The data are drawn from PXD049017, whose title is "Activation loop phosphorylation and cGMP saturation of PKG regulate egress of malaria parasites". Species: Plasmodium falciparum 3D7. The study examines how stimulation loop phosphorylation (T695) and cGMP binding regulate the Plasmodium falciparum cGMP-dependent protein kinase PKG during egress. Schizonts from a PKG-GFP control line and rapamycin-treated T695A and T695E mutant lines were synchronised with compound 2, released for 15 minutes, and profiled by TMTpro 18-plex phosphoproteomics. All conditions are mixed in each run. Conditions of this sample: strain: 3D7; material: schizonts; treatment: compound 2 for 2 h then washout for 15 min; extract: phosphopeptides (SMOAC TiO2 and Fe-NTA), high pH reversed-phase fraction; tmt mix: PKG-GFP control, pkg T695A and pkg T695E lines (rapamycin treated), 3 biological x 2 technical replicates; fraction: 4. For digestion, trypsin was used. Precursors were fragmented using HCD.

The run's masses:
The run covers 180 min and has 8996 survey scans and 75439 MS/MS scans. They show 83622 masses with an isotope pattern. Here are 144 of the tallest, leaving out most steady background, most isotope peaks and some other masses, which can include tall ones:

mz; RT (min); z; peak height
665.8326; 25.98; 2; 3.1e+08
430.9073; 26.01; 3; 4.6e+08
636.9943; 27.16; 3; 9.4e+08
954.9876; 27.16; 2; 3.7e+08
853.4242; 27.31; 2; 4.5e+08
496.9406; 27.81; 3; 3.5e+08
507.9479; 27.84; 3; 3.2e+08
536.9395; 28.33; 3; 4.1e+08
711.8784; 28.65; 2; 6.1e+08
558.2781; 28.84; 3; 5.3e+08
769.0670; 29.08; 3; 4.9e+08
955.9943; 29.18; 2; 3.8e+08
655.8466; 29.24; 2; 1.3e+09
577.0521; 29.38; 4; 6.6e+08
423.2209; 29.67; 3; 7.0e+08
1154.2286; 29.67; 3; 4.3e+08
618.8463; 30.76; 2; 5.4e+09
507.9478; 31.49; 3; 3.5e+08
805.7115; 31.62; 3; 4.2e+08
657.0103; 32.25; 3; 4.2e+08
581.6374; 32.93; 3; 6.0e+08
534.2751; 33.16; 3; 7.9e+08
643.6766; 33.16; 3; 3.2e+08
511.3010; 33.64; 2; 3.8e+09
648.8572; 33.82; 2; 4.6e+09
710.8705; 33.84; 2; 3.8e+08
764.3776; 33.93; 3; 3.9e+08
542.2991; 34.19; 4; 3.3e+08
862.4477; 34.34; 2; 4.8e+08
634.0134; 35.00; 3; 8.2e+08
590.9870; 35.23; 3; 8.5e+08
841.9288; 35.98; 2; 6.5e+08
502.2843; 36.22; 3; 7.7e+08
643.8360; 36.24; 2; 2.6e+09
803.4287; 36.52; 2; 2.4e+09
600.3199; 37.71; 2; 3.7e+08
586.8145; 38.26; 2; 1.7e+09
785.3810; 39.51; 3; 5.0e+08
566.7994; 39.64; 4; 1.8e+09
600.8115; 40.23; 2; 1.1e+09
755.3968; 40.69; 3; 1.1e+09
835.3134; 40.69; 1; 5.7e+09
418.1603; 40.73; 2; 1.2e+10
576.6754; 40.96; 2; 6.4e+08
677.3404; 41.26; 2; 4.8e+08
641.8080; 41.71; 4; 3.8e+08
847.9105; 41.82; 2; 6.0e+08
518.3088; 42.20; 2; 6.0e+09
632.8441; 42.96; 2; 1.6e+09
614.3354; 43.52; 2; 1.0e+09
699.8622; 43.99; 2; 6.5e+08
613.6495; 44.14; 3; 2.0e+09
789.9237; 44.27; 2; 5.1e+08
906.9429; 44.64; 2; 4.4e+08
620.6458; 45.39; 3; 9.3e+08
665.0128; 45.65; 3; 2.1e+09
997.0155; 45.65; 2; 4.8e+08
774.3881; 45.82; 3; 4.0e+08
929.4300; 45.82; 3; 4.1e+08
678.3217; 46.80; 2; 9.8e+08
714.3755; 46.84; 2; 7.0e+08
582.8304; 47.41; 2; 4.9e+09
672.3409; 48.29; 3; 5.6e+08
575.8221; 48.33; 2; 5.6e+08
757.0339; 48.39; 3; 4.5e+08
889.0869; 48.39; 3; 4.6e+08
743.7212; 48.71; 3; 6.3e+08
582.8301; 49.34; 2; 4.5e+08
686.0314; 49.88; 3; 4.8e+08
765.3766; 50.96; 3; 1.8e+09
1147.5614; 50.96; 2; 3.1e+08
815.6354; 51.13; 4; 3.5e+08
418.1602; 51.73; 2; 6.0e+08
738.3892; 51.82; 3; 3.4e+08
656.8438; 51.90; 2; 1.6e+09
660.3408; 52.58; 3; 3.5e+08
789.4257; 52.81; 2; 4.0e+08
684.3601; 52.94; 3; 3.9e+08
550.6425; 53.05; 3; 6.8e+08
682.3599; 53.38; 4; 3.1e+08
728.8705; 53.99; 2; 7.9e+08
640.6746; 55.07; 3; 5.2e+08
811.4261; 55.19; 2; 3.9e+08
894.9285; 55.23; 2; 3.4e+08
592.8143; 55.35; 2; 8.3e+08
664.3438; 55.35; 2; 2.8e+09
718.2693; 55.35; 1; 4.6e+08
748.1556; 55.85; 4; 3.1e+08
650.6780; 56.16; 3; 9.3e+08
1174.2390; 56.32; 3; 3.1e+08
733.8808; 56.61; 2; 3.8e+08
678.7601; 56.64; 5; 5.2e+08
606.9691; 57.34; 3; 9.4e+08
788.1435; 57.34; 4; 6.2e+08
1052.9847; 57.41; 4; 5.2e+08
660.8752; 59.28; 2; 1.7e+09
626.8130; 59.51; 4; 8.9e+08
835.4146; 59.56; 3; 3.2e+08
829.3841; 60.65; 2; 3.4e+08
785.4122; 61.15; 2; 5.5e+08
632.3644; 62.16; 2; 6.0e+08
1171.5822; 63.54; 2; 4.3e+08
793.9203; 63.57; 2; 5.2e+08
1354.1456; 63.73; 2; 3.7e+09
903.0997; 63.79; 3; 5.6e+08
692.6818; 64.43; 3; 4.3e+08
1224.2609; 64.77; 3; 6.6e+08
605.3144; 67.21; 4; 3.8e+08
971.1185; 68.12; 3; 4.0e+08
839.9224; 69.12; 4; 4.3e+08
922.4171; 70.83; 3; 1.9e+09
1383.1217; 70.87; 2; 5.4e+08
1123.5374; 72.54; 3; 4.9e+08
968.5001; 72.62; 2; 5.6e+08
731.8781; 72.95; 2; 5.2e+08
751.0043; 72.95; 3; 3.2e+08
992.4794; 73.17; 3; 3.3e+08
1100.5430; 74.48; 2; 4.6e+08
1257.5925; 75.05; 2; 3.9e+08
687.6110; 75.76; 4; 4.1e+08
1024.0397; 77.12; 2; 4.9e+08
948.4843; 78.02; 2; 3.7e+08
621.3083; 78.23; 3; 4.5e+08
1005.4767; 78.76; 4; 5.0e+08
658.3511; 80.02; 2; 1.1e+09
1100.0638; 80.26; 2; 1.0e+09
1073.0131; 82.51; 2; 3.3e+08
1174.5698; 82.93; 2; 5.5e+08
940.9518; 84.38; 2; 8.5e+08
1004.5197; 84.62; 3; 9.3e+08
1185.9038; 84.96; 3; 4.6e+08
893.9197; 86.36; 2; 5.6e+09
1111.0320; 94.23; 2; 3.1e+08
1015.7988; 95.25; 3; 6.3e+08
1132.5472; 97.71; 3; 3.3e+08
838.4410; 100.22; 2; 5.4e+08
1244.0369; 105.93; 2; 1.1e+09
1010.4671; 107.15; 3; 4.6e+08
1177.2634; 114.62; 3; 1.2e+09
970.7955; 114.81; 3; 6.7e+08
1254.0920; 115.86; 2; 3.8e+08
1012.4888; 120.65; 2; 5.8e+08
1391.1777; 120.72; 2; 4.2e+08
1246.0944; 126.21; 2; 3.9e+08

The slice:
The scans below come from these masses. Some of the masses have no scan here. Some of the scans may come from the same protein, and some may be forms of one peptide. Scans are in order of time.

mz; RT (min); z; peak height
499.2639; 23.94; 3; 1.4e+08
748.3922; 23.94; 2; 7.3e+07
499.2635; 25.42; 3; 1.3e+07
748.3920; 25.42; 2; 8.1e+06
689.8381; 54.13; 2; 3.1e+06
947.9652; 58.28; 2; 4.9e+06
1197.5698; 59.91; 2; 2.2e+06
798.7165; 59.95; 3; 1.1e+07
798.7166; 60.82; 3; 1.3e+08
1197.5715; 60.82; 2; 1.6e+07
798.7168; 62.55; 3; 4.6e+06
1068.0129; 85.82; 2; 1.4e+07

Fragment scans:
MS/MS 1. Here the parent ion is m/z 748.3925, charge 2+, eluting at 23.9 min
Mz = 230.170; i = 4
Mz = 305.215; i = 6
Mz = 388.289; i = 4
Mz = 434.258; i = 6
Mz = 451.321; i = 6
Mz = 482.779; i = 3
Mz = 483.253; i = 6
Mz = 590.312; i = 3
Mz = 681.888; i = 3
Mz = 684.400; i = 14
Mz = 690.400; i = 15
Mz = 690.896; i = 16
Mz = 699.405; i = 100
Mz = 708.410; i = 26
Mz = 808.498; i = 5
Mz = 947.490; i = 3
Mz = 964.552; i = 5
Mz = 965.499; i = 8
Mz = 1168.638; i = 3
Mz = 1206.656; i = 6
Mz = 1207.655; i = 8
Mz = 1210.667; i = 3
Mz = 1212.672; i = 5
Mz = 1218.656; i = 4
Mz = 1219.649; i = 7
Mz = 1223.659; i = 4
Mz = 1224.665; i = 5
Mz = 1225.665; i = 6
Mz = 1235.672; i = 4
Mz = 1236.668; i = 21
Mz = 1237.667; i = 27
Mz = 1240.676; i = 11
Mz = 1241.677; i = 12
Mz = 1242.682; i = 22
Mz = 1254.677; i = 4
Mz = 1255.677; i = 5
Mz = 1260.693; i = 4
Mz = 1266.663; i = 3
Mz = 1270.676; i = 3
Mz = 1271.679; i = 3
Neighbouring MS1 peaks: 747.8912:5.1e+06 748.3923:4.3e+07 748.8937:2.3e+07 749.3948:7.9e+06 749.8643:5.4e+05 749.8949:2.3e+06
What each peak is: [(451.32, "y1 +K[TMTpro]"), (808.50, "y4 +NSR"), (434.26, "b1 +[TMTpro]-E"), (964.55, "y6-H3PO4"), (482.78, "y6-H3PO4(2+)"), (590.31, "b3-H3PO4"), (947.49, "b6-H3PO4"), (699.41, "parent-H3PO4(2+)"), (305.22, "cleaved tag")]
Peptide: [TMTpro]-ESS[Phospho]NSRK[TMTpro]
ID confidence: 65%
Alternative assignments: [TMTpro]-ES[Phospho]SNSRK[TMTpro] (prob. 30%)
From: SNF2 helicase, putative (PF3D7_0624600, C6KT82)

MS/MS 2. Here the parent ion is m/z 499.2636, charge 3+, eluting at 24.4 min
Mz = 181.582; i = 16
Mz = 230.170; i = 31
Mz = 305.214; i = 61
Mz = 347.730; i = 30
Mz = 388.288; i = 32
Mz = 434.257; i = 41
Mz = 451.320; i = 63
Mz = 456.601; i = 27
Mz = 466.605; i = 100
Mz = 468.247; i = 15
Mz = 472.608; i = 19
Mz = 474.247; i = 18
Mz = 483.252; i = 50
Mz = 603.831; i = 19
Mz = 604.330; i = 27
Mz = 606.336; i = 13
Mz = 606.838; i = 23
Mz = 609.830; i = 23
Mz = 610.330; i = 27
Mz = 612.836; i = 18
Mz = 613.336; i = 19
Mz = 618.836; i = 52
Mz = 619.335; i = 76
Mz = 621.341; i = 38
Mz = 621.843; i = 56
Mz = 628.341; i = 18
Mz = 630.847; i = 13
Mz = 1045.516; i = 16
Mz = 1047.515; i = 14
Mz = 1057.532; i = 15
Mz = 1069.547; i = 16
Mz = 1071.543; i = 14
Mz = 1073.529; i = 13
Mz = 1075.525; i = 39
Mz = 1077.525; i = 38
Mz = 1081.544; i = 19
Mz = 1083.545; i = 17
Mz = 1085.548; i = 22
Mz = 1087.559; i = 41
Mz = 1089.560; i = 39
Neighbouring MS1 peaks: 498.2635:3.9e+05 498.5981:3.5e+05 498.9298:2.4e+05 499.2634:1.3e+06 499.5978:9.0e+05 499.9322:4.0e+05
What each peak is: [(451.32, "y1 +K[TMTpro]"), (347.73, "y3(2+) +SR"), (434.26, "b1 +[TMTpro]-E"), (1045.52, "y6-NH3"), (474.25, "b6-H3PO4(2+)"), (466.61, "parent-H3PO4(3+)"), (305.21, "cleaved tag")]
Peptide: [TMTpro]-ES[Phospho]SNSRK[TMTpro]
ID confidence: 60%
Alternative assignments: [TMTpro]-ESS[Phospho]NSRK[TMTpro] (prob. 30%)
From: SNF2 helicase, putative (PF3D7_0624600, C6KT82)

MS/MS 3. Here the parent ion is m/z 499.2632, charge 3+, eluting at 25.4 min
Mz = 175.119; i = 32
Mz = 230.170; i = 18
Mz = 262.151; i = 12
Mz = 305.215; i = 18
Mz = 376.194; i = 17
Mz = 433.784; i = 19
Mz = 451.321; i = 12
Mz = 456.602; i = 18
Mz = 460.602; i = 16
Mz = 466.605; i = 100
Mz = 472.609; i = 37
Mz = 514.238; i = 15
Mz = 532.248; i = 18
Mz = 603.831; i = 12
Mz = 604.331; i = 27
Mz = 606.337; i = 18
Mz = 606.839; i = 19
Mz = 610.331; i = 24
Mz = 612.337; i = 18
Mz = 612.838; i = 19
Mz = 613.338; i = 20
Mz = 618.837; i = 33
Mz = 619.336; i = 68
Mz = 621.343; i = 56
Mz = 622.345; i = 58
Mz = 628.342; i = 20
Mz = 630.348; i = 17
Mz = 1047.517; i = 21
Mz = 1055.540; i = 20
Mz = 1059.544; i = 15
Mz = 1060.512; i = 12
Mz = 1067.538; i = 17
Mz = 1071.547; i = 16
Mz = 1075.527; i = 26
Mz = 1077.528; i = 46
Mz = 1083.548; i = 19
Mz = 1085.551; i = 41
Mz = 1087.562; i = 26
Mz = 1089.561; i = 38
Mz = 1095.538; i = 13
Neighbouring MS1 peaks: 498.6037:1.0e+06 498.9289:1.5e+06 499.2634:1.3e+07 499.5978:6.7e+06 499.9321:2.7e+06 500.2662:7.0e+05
What each peak is: [(175.12, "y1 +R"), (262.15, "y2 +S"), (376.19, "y3 +N"), (433.78, "b2(2+) +[TMTpro]-K[TMTpro]E"), (532.25, "y5-H3PO4"), (612.34, "b6-H3PO4(2+)"), (466.61, "parent-H3PO4(3+)"), (305.22, "cleaved tag"), (612.84, "b6-H3PO4(2+) iso1"), (613.34, "b6-H3PO4(2+) iso2")]
Peptide: [TMTpro]-K[TMTpro]ESS[Phospho]NSR
ID confidence: 75%
Alternative assignments: [TMTpro]-K[TMTpro]ES[Phospho]SNSR (prob. 20%)
From: SNF2 helicase, putative (PF3D7_0624600, C6KT82)

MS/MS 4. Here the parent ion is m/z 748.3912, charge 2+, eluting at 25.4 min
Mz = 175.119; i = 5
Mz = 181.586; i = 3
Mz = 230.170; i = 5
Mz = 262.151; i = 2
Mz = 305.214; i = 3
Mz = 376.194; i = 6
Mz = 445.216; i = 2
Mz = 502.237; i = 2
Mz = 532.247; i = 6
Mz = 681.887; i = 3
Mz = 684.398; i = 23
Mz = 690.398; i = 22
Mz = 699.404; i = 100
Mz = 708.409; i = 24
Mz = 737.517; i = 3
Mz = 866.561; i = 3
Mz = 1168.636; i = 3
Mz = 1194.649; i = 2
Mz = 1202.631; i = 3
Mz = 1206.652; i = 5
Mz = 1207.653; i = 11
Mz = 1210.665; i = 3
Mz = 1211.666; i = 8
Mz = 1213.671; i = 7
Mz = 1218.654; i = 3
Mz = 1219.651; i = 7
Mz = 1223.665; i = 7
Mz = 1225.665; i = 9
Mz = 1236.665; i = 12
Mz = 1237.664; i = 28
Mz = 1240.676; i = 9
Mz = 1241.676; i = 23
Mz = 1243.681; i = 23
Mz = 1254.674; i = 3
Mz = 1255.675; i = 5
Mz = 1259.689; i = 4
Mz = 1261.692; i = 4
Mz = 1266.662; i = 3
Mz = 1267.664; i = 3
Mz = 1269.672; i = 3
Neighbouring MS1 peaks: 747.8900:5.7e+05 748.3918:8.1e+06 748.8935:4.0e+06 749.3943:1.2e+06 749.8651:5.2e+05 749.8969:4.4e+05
What each peak is: [(175.12, "y1 +R"), (262.15, "y2 +S"), (376.19, "y3 +N"), (737.52, "b1 +[TMTpro]-K[TMTpro]"), (866.56, "b2 +E"), (445.22, "y4-H3PO4"), (532.25, "y5-H3PO4"), (699.40, "parent-H3PO4(2+)"), (305.21, "cleaved tag")]
Peptide: [TMTpro]-K[TMTpro]ESS[Phospho]NSR
ID confidence: 90%
Alternative assignments: [TMTpro]-K[TMTpro]ES[Phospho]SNSR (prob. 10%)
From: SNF2 helicase, putative (PF3D7_0624600, C6KT82)

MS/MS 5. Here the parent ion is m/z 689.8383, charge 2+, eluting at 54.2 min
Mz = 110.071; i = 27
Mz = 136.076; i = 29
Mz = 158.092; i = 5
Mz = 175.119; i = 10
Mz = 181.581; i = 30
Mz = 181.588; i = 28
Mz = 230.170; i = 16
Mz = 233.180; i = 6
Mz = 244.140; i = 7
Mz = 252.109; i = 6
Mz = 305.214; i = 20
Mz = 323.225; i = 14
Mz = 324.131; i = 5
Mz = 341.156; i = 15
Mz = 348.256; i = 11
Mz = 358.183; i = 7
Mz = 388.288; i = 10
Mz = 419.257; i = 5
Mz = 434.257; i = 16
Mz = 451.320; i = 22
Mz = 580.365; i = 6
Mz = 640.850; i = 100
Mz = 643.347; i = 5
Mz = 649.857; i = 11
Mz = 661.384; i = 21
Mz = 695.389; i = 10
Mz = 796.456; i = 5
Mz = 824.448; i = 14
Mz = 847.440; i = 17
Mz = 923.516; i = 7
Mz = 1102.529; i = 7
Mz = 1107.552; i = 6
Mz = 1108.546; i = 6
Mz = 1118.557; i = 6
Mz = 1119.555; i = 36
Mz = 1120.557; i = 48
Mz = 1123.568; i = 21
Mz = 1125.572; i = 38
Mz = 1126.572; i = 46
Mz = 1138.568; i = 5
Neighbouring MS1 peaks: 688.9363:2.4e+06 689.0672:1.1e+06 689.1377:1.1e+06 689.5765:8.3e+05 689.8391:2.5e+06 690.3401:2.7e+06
What each peak is: [(175.12, "y1 +R"), (434.26, "b1 +[TMTpro]-E"), (661.38, "b3 +LN"), (824.45, "b4 +Y"), (923.52, "b5 +V"), (158.09, "y1-NH3"), (244.14, "y2-H3PO4"), (358.18, "y3-H3PO4"), (847.44, "y7-H3PO4"), (796.46, "a4"), (640.85, "parent-H3PO4(2+)"), (136.08, "immonium Y"), (305.21, "cleaved tag")]
Peptide: [TMTpro]-ELNYVNS[Phospho]R
ID confidence: 95%
From: SNF2 helicase, putative (PF3D7_0624600, C6KT82)

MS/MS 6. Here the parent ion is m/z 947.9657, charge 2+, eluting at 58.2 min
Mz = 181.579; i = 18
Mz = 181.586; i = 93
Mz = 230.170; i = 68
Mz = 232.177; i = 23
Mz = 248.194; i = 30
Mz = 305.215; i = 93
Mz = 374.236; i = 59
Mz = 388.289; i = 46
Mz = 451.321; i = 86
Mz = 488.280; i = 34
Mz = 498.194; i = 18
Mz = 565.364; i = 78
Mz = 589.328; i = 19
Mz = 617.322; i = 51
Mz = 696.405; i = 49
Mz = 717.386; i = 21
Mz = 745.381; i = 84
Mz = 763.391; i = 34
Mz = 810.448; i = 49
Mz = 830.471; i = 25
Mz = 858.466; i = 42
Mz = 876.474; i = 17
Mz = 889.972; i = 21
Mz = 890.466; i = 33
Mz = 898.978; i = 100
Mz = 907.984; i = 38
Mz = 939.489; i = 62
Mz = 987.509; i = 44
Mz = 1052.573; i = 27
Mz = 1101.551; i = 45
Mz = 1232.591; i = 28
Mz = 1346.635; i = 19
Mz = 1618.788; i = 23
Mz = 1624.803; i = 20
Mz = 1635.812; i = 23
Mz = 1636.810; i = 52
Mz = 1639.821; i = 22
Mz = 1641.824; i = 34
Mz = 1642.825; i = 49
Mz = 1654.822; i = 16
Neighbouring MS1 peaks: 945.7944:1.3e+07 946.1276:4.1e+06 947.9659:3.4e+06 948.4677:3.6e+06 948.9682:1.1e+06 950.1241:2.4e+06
What each peak is: [(451.32, "y1 +K[TMTpro]"), (565.36, "y2 +N"), (696.41, "y3 +M"), (810.45, "y4 +N"), (939.49, "y5 +E"), (1052.57, "y6 +I"), (488.28, "b2-H3PO4"), (617.32, "b3-H3PO4"), (745.38, "b4-H3PO4"), (858.47, "b5-H3PO4"), (987.51, "b6-H3PO4"), (1101.55, "b7-H3PO4"), (1232.59, "b8-H3PO4"), (1346.64, "b9-H3PO4"), (898.98, "parent-H3PO4(2+)"), (305.22, "cleaved tag")]
Peptide: [TMTpro]-S[Phospho]NEQIENMNK[TMTpro]
ID confidence: 99%
From: SNF2 helicase, putative (PF3D7_0624600, C6KT82)

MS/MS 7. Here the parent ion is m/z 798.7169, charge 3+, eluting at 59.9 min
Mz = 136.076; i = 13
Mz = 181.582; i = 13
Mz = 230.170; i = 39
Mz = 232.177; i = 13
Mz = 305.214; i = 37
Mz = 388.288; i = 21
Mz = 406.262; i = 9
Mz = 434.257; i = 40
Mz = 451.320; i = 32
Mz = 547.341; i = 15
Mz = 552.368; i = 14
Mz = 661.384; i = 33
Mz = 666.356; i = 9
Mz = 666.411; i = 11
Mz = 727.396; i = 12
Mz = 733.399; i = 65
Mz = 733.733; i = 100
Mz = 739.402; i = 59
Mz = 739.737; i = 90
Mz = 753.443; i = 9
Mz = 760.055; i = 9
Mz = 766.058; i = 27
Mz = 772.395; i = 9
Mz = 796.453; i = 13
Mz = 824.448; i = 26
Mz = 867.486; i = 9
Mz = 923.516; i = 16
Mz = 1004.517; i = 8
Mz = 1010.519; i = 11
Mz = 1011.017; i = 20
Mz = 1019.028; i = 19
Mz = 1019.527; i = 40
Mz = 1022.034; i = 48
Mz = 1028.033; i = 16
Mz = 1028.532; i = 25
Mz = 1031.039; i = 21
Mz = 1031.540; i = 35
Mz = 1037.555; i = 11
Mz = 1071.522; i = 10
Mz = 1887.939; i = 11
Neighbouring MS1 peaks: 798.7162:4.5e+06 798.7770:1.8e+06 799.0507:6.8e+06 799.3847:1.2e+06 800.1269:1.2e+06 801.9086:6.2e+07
Compared with scan 5, this peptide measures about 1015.47 Da heavier. The peaks in common include scan 5's b1, b3, b4 and b5.
What each peak is: [(451.32, "y1 +K[TMTpro]"), (552.37, "y2 +T"), (666.41, "y3 +N"), (753.44, "y4 +S"), (867.49, "y5 +N"), (434.26, "b1 +[TMTpro]-E"), (547.34, "b2 +L"), (661.38, "b3 +N"), (824.45, "b4 +Y"), (923.52, "b5 +V"), (1037.56, "b6 +N"), (406.26, "a1"), (796.45, "a4"), (766.06, "parent-H3PO4(3+)"), (136.08, "immonium Y"), (305.21, "cleaved tag")]
Peptide: [TMTpro]-ELNYVNS[Phospho]RS[Phospho]NSNTK[TMTpro]
ID confidence: 98%
From: SNF2 helicase, putative (PF3D7_0624600, C6KT82)

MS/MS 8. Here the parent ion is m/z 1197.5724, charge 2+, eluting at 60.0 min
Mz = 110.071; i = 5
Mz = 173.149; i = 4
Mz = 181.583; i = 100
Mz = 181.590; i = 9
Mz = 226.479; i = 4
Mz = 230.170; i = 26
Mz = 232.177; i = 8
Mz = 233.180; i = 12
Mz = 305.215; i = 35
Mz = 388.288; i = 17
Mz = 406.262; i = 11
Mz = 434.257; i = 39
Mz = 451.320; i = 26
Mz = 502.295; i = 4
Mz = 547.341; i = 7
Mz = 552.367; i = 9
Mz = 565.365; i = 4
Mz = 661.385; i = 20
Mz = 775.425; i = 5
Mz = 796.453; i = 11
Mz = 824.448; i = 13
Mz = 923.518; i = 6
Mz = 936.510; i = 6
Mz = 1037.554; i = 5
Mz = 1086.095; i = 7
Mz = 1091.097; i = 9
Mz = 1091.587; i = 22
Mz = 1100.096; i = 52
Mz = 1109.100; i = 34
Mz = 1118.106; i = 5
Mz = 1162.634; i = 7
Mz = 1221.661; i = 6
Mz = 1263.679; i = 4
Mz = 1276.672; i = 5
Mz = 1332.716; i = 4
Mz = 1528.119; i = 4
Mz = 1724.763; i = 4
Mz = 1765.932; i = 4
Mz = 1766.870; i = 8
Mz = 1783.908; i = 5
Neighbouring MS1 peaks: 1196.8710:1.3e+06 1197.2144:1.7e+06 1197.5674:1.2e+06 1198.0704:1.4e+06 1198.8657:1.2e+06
What each peak is: [(451.32, "y1 +K[TMTpro]"), (552.37, "y2 +T"), (434.26, "b1 +[TMTpro]-E"), (547.34, "b2 +L"), (661.39, "b3 +N"), (824.45, "b4 +Y"), (923.52, "b5 +V"), (1037.55, "b6 +N"), (936.51, "y6-H3PO4"), (406.26, "a1"), (796.45, "a4"), (305.22, "cleaved tag")]
Peptide: [TMTpro]-ELNYVNS[Phospho]RSNS[Phospho]NTK[TMTpro]
ID confidence: 45%
Alternative assignments: [TMTpro]-ELNYVNS[Phospho]RS[Phospho]NSNTK[TMTpro] (prob. 40%); [TMTpro]-ELNYVNSRS[Phospho]NS[Phospho]NTK[TMTpro] (prob. 5%)
From: SNF2 helicase, putative (PF3D7_0624600, C6KT82)

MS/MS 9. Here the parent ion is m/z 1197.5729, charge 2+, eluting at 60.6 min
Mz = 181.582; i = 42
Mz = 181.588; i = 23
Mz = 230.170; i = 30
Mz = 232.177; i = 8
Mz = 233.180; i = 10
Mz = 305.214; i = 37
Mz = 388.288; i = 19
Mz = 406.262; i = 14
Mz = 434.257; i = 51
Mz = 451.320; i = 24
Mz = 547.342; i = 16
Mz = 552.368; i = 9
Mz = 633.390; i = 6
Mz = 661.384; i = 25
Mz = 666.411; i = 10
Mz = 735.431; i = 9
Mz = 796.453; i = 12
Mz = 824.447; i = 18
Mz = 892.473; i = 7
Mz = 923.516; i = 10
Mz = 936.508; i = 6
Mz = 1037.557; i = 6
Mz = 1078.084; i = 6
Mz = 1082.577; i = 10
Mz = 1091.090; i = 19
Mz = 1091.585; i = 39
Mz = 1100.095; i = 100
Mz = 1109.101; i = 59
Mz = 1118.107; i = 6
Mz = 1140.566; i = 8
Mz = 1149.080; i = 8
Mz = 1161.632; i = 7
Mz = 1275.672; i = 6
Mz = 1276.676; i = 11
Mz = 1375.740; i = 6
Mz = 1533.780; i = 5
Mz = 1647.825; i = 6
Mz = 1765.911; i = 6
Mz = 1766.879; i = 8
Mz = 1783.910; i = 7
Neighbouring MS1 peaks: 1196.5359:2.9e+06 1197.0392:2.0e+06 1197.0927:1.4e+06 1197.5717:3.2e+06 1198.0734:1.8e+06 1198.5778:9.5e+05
The same neutral mass as scan 7, in a different charge state. A modification may sit on another residue here, which would move the fragments between the two sites. The peaks in common include that scan's b2, b3, b4, b5, b6, y1, y2 and y3.
What each peak is: [(451.32, "y1 +K[TMTpro]"), (552.37, "y2 +T"), (666.41, "y3 +N"), (434.26, "b1 +[TMTpro]-E"), (547.34, "b2 +L"), (661.38, "b3 +N"), (824.45, "b4 +Y"), (923.52, "b5 +V"), (1037.56, "b6 +N"), (735.43, "y4-H3PO4"), (936.51, "y6-H3PO4"), (406.26, "a1"), (633.39, "a3"), (796.45, "a4"), (305.21, "cleaved tag")]
Peptide: [TMTpro]-ELNYVNS[Phospho]RSNS[Phospho]NTK[TMTpro]
ID confidence: 75%
Alternative assignments: [TMTpro]-ELNYVNS[Phospho]RS[Phospho]NSNTK[TMTpro] (prob. 15%); [TMTpro]-ELNYVNSRS[Phospho]NS[Phospho]NTK[TMTpro] (prob. 10%)
From: SNF2 helicase, putative (PF3D7_0624600, C6KT82)

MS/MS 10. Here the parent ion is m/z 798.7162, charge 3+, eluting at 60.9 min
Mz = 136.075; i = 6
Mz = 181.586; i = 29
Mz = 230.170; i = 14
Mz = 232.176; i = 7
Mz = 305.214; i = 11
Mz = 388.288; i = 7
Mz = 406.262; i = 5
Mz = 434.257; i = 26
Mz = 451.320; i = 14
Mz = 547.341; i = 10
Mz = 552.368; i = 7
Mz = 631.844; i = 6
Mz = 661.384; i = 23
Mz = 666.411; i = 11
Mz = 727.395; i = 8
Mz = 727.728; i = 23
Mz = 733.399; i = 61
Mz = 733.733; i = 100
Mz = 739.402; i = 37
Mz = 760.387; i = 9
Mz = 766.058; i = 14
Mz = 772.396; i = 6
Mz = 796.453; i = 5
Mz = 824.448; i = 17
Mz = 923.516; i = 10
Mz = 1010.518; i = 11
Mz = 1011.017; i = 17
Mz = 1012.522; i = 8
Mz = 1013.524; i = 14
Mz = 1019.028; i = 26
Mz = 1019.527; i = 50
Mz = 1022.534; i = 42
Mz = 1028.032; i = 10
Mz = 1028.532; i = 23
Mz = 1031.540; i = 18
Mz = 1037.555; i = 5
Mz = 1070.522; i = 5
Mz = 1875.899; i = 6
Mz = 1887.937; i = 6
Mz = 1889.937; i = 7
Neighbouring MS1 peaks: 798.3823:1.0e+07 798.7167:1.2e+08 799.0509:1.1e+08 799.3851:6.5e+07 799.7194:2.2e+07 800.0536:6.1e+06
Same precursor as scan 7. A modification may sit on another residue here, which would move the fragments between the two sites. The peaks in common include scan 7's b2, b3, b4, b5, b6, y1, y2 and y3.
What each peak is: [(451.32, "y1 +K[TMTpro]"), (552.37, "y2 +T"), (666.41, "y3 +N"), (434.26, "b1 +[TMTpro]-E"), (547.34, "b2 +L"), (661.38, "b3 +N"), (824.45, "b4 +Y"), (923.52, "b5 +V"), (1037.56, "b6 +N"), (631.84, "b8-H3PO4(2+)"), (406.26, "a1"), (796.45, "a4"), (766.06, "parent-H3PO4(3+)"), (136.08, "immonium Y"), (305.21, "cleaved tag")]
Peptide: [TMTpro]-ELNYVNS[Phospho]RSNS[Phospho]NTK[TMTpro]
ID confidence: 55%
Alternative assignments: [TMTpro]-ELNYVNS[Phospho]RS[Phospho]NSNTK[TMTpro] (prob. 25%); [TMTpro]-ELNYVNSRS[Phospho]NS[Phospho]NTK[TMTpro] (prob. 15%)
From: SNF2 helicase, putative (PF3D7_0624600, C6KT82)

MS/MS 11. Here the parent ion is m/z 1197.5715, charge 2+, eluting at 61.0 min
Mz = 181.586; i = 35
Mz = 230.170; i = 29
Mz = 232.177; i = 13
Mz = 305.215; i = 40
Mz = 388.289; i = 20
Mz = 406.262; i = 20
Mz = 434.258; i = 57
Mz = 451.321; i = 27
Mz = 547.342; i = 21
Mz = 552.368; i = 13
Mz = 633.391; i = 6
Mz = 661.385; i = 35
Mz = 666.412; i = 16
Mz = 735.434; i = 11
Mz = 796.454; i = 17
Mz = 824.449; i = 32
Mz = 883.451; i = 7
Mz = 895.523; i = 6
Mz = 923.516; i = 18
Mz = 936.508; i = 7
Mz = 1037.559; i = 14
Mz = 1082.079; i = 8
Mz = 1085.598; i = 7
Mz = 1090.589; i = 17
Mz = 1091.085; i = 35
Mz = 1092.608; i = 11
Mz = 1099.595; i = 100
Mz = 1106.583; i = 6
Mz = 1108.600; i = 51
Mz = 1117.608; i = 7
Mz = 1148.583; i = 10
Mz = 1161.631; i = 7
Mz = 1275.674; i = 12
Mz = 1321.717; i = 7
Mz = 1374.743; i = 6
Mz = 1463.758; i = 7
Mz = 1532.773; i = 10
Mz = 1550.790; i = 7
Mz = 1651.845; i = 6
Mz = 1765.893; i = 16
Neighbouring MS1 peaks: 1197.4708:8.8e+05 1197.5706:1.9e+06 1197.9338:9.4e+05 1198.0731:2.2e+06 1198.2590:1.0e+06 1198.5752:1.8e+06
Same neutral mass as scan 7, in a different charge state. A modification may sit on another residue here, which would move the fragments between the two sites. Shared peaks include scan 7's b2, b3, b4, b5, b6, y1, y2 and y3.
What each peak is: [(451.32, "y1 +K[TMTpro]"), (552.37, "y2 +T"), (666.41, "y3 +N"), (434.26, "b1 +[TMTpro]-E"), (547.34, "b2 +L"), (661.39, "b3 +N"), (824.45, "b4 +Y"), (923.52, "b5 +V"), (1037.56, "b6 +N"), (735.43, "y4-H3PO4"), (936.51, "y6-H3PO4"), (1092.61, "y7-H3PO4"), (1106.58, "b7-H3PO4"), (1463.76, "b10-H3PO4"), (406.26, "a1"), (633.39, "a3"), (796.45, "a4"), (895.52, "a5"), (1148.58, "parent-H3PO4(2+)"), (305.22, "cleaved tag")]
Peptide: [TMTpro]-ELNYVNS[Phospho]RSNS[Phospho]NTK[TMTpro]
ID confidence: 95%
From: SNF2 helicase, putative (PF3D7_0624600, C6KT82)

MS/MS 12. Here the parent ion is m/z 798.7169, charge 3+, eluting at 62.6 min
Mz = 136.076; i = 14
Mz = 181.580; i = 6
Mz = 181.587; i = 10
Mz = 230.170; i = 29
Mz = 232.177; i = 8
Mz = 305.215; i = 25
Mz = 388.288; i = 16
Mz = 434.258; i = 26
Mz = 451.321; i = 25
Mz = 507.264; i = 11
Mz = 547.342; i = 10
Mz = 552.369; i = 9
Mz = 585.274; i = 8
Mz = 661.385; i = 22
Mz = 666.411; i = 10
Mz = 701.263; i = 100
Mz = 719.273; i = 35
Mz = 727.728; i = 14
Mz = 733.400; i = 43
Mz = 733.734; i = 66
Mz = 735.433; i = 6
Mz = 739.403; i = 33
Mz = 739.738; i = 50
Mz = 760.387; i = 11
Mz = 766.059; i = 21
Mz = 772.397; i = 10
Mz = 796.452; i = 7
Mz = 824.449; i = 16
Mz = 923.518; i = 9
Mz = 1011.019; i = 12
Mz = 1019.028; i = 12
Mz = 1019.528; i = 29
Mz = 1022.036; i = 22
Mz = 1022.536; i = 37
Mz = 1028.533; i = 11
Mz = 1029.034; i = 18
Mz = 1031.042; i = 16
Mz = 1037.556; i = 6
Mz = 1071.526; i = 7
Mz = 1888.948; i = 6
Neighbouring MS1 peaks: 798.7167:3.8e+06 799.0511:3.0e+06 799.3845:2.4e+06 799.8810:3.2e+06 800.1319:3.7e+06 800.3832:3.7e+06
What each peak is: [(451.32, "y1 +K[TMTpro]"), (552.37, "y2 +T"), (666.41, "y3 +N"), (434.26, "b1 +[TMTpro]-E"), (547.34, "b2 +L"), (661.39, "b3 +N"), (824.45, "b4 +Y"), (923.52, "b5 +V"), (1037.56, "b6 +N"), (735.43, "y4-H3PO4"), (796.45, "a4"), (766.06, "parent-H3PO4(3+)"), (136.08, "immonium Y"), (305.22, "cleaved tag")]
Peptide: [TMTpro]-ELNYVNSRS[Phospho]NS[Phospho]NTK[TMTpro]
ID confidence: 45%
Alternative assignments: [TMTpro]-ELNYVNS[Phospho]RSNS[Phospho]NTK[TMTpro] (prob. 40%); [TMTpro]-ELNYVNS[Phospho]RS[Phospho]NSNTK[TMTpro] (prob. 10%)
From: SNF2 helicase, putative (PF3D7_0624600, C6KT82)

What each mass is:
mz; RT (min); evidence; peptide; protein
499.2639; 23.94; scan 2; [TMTpro]-ES[Phospho]SNSRK[TMTpro] (site uncertain); SNF2 helicase, putative (C6KT82)
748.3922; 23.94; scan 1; [TMTpro]-ESS[Phospho]NSRK[TMTpro] (site uncertain); SNF2 helicase, putative (C6KT82)
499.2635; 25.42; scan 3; [TMTpro]-K[TMTpro]ESS[Phospho]NSR (site uncertain); SNF2 helicase, putative (C6KT82)
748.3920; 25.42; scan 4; [TMTpro]-K[TMTpro]ESS[Phospho]NSR (site uncertain); SNF2 helicase, putative (C6KT82)
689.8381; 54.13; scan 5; [TMTpro]-ELNYVNS[Phospho]R; SNF2 helicase, putative (C6KT82)
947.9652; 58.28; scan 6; [TMTpro]-S[Phospho]NEQIENMNK[TMTpro]; SNF2 helicase, putative (C6KT82)
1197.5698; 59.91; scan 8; [TMTpro]-ELNYVNS[Phospho]RSNS[Phospho]NTK[TMTpro] (site uncertain); SNF2 helicase, putative (C6KT82)
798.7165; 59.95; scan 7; [TMTpro]-ELNYVNS[Phospho]RS[Phospho]NSNTK[TMTpro]; SNF2 helicase, putative (C6KT82)
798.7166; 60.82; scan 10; [TMTpro]-ELNYVNS[Phospho]RSNS[Phospho]NTK[TMTpro] (site uncertain); SNF2 helicase, putative (C6KT82)
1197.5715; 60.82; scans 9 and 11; [TMTpro]-ELNYVNS[Phospho]RSNS[Phospho]NTK[TMTpro]; SNF2 helicase, putative (C6KT82)
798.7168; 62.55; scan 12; [TMTpro]-ELNYVNSRS[Phospho]NS[Phospho]NTK[TMTpro] (site uncertain); SNF2 helicase, putative (C6KT82)
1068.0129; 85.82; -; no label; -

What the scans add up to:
- Scans 1, 2, 3, 4, 5, 6, 7, 8, 9, 10, 11 and 12: 5 peptides of SNF2 helicase, putative (PF3D7_0624600, C6KT82). These scans cover residues 2372-2385, 2453-2462 and 2552-2559 of its 2719 residues.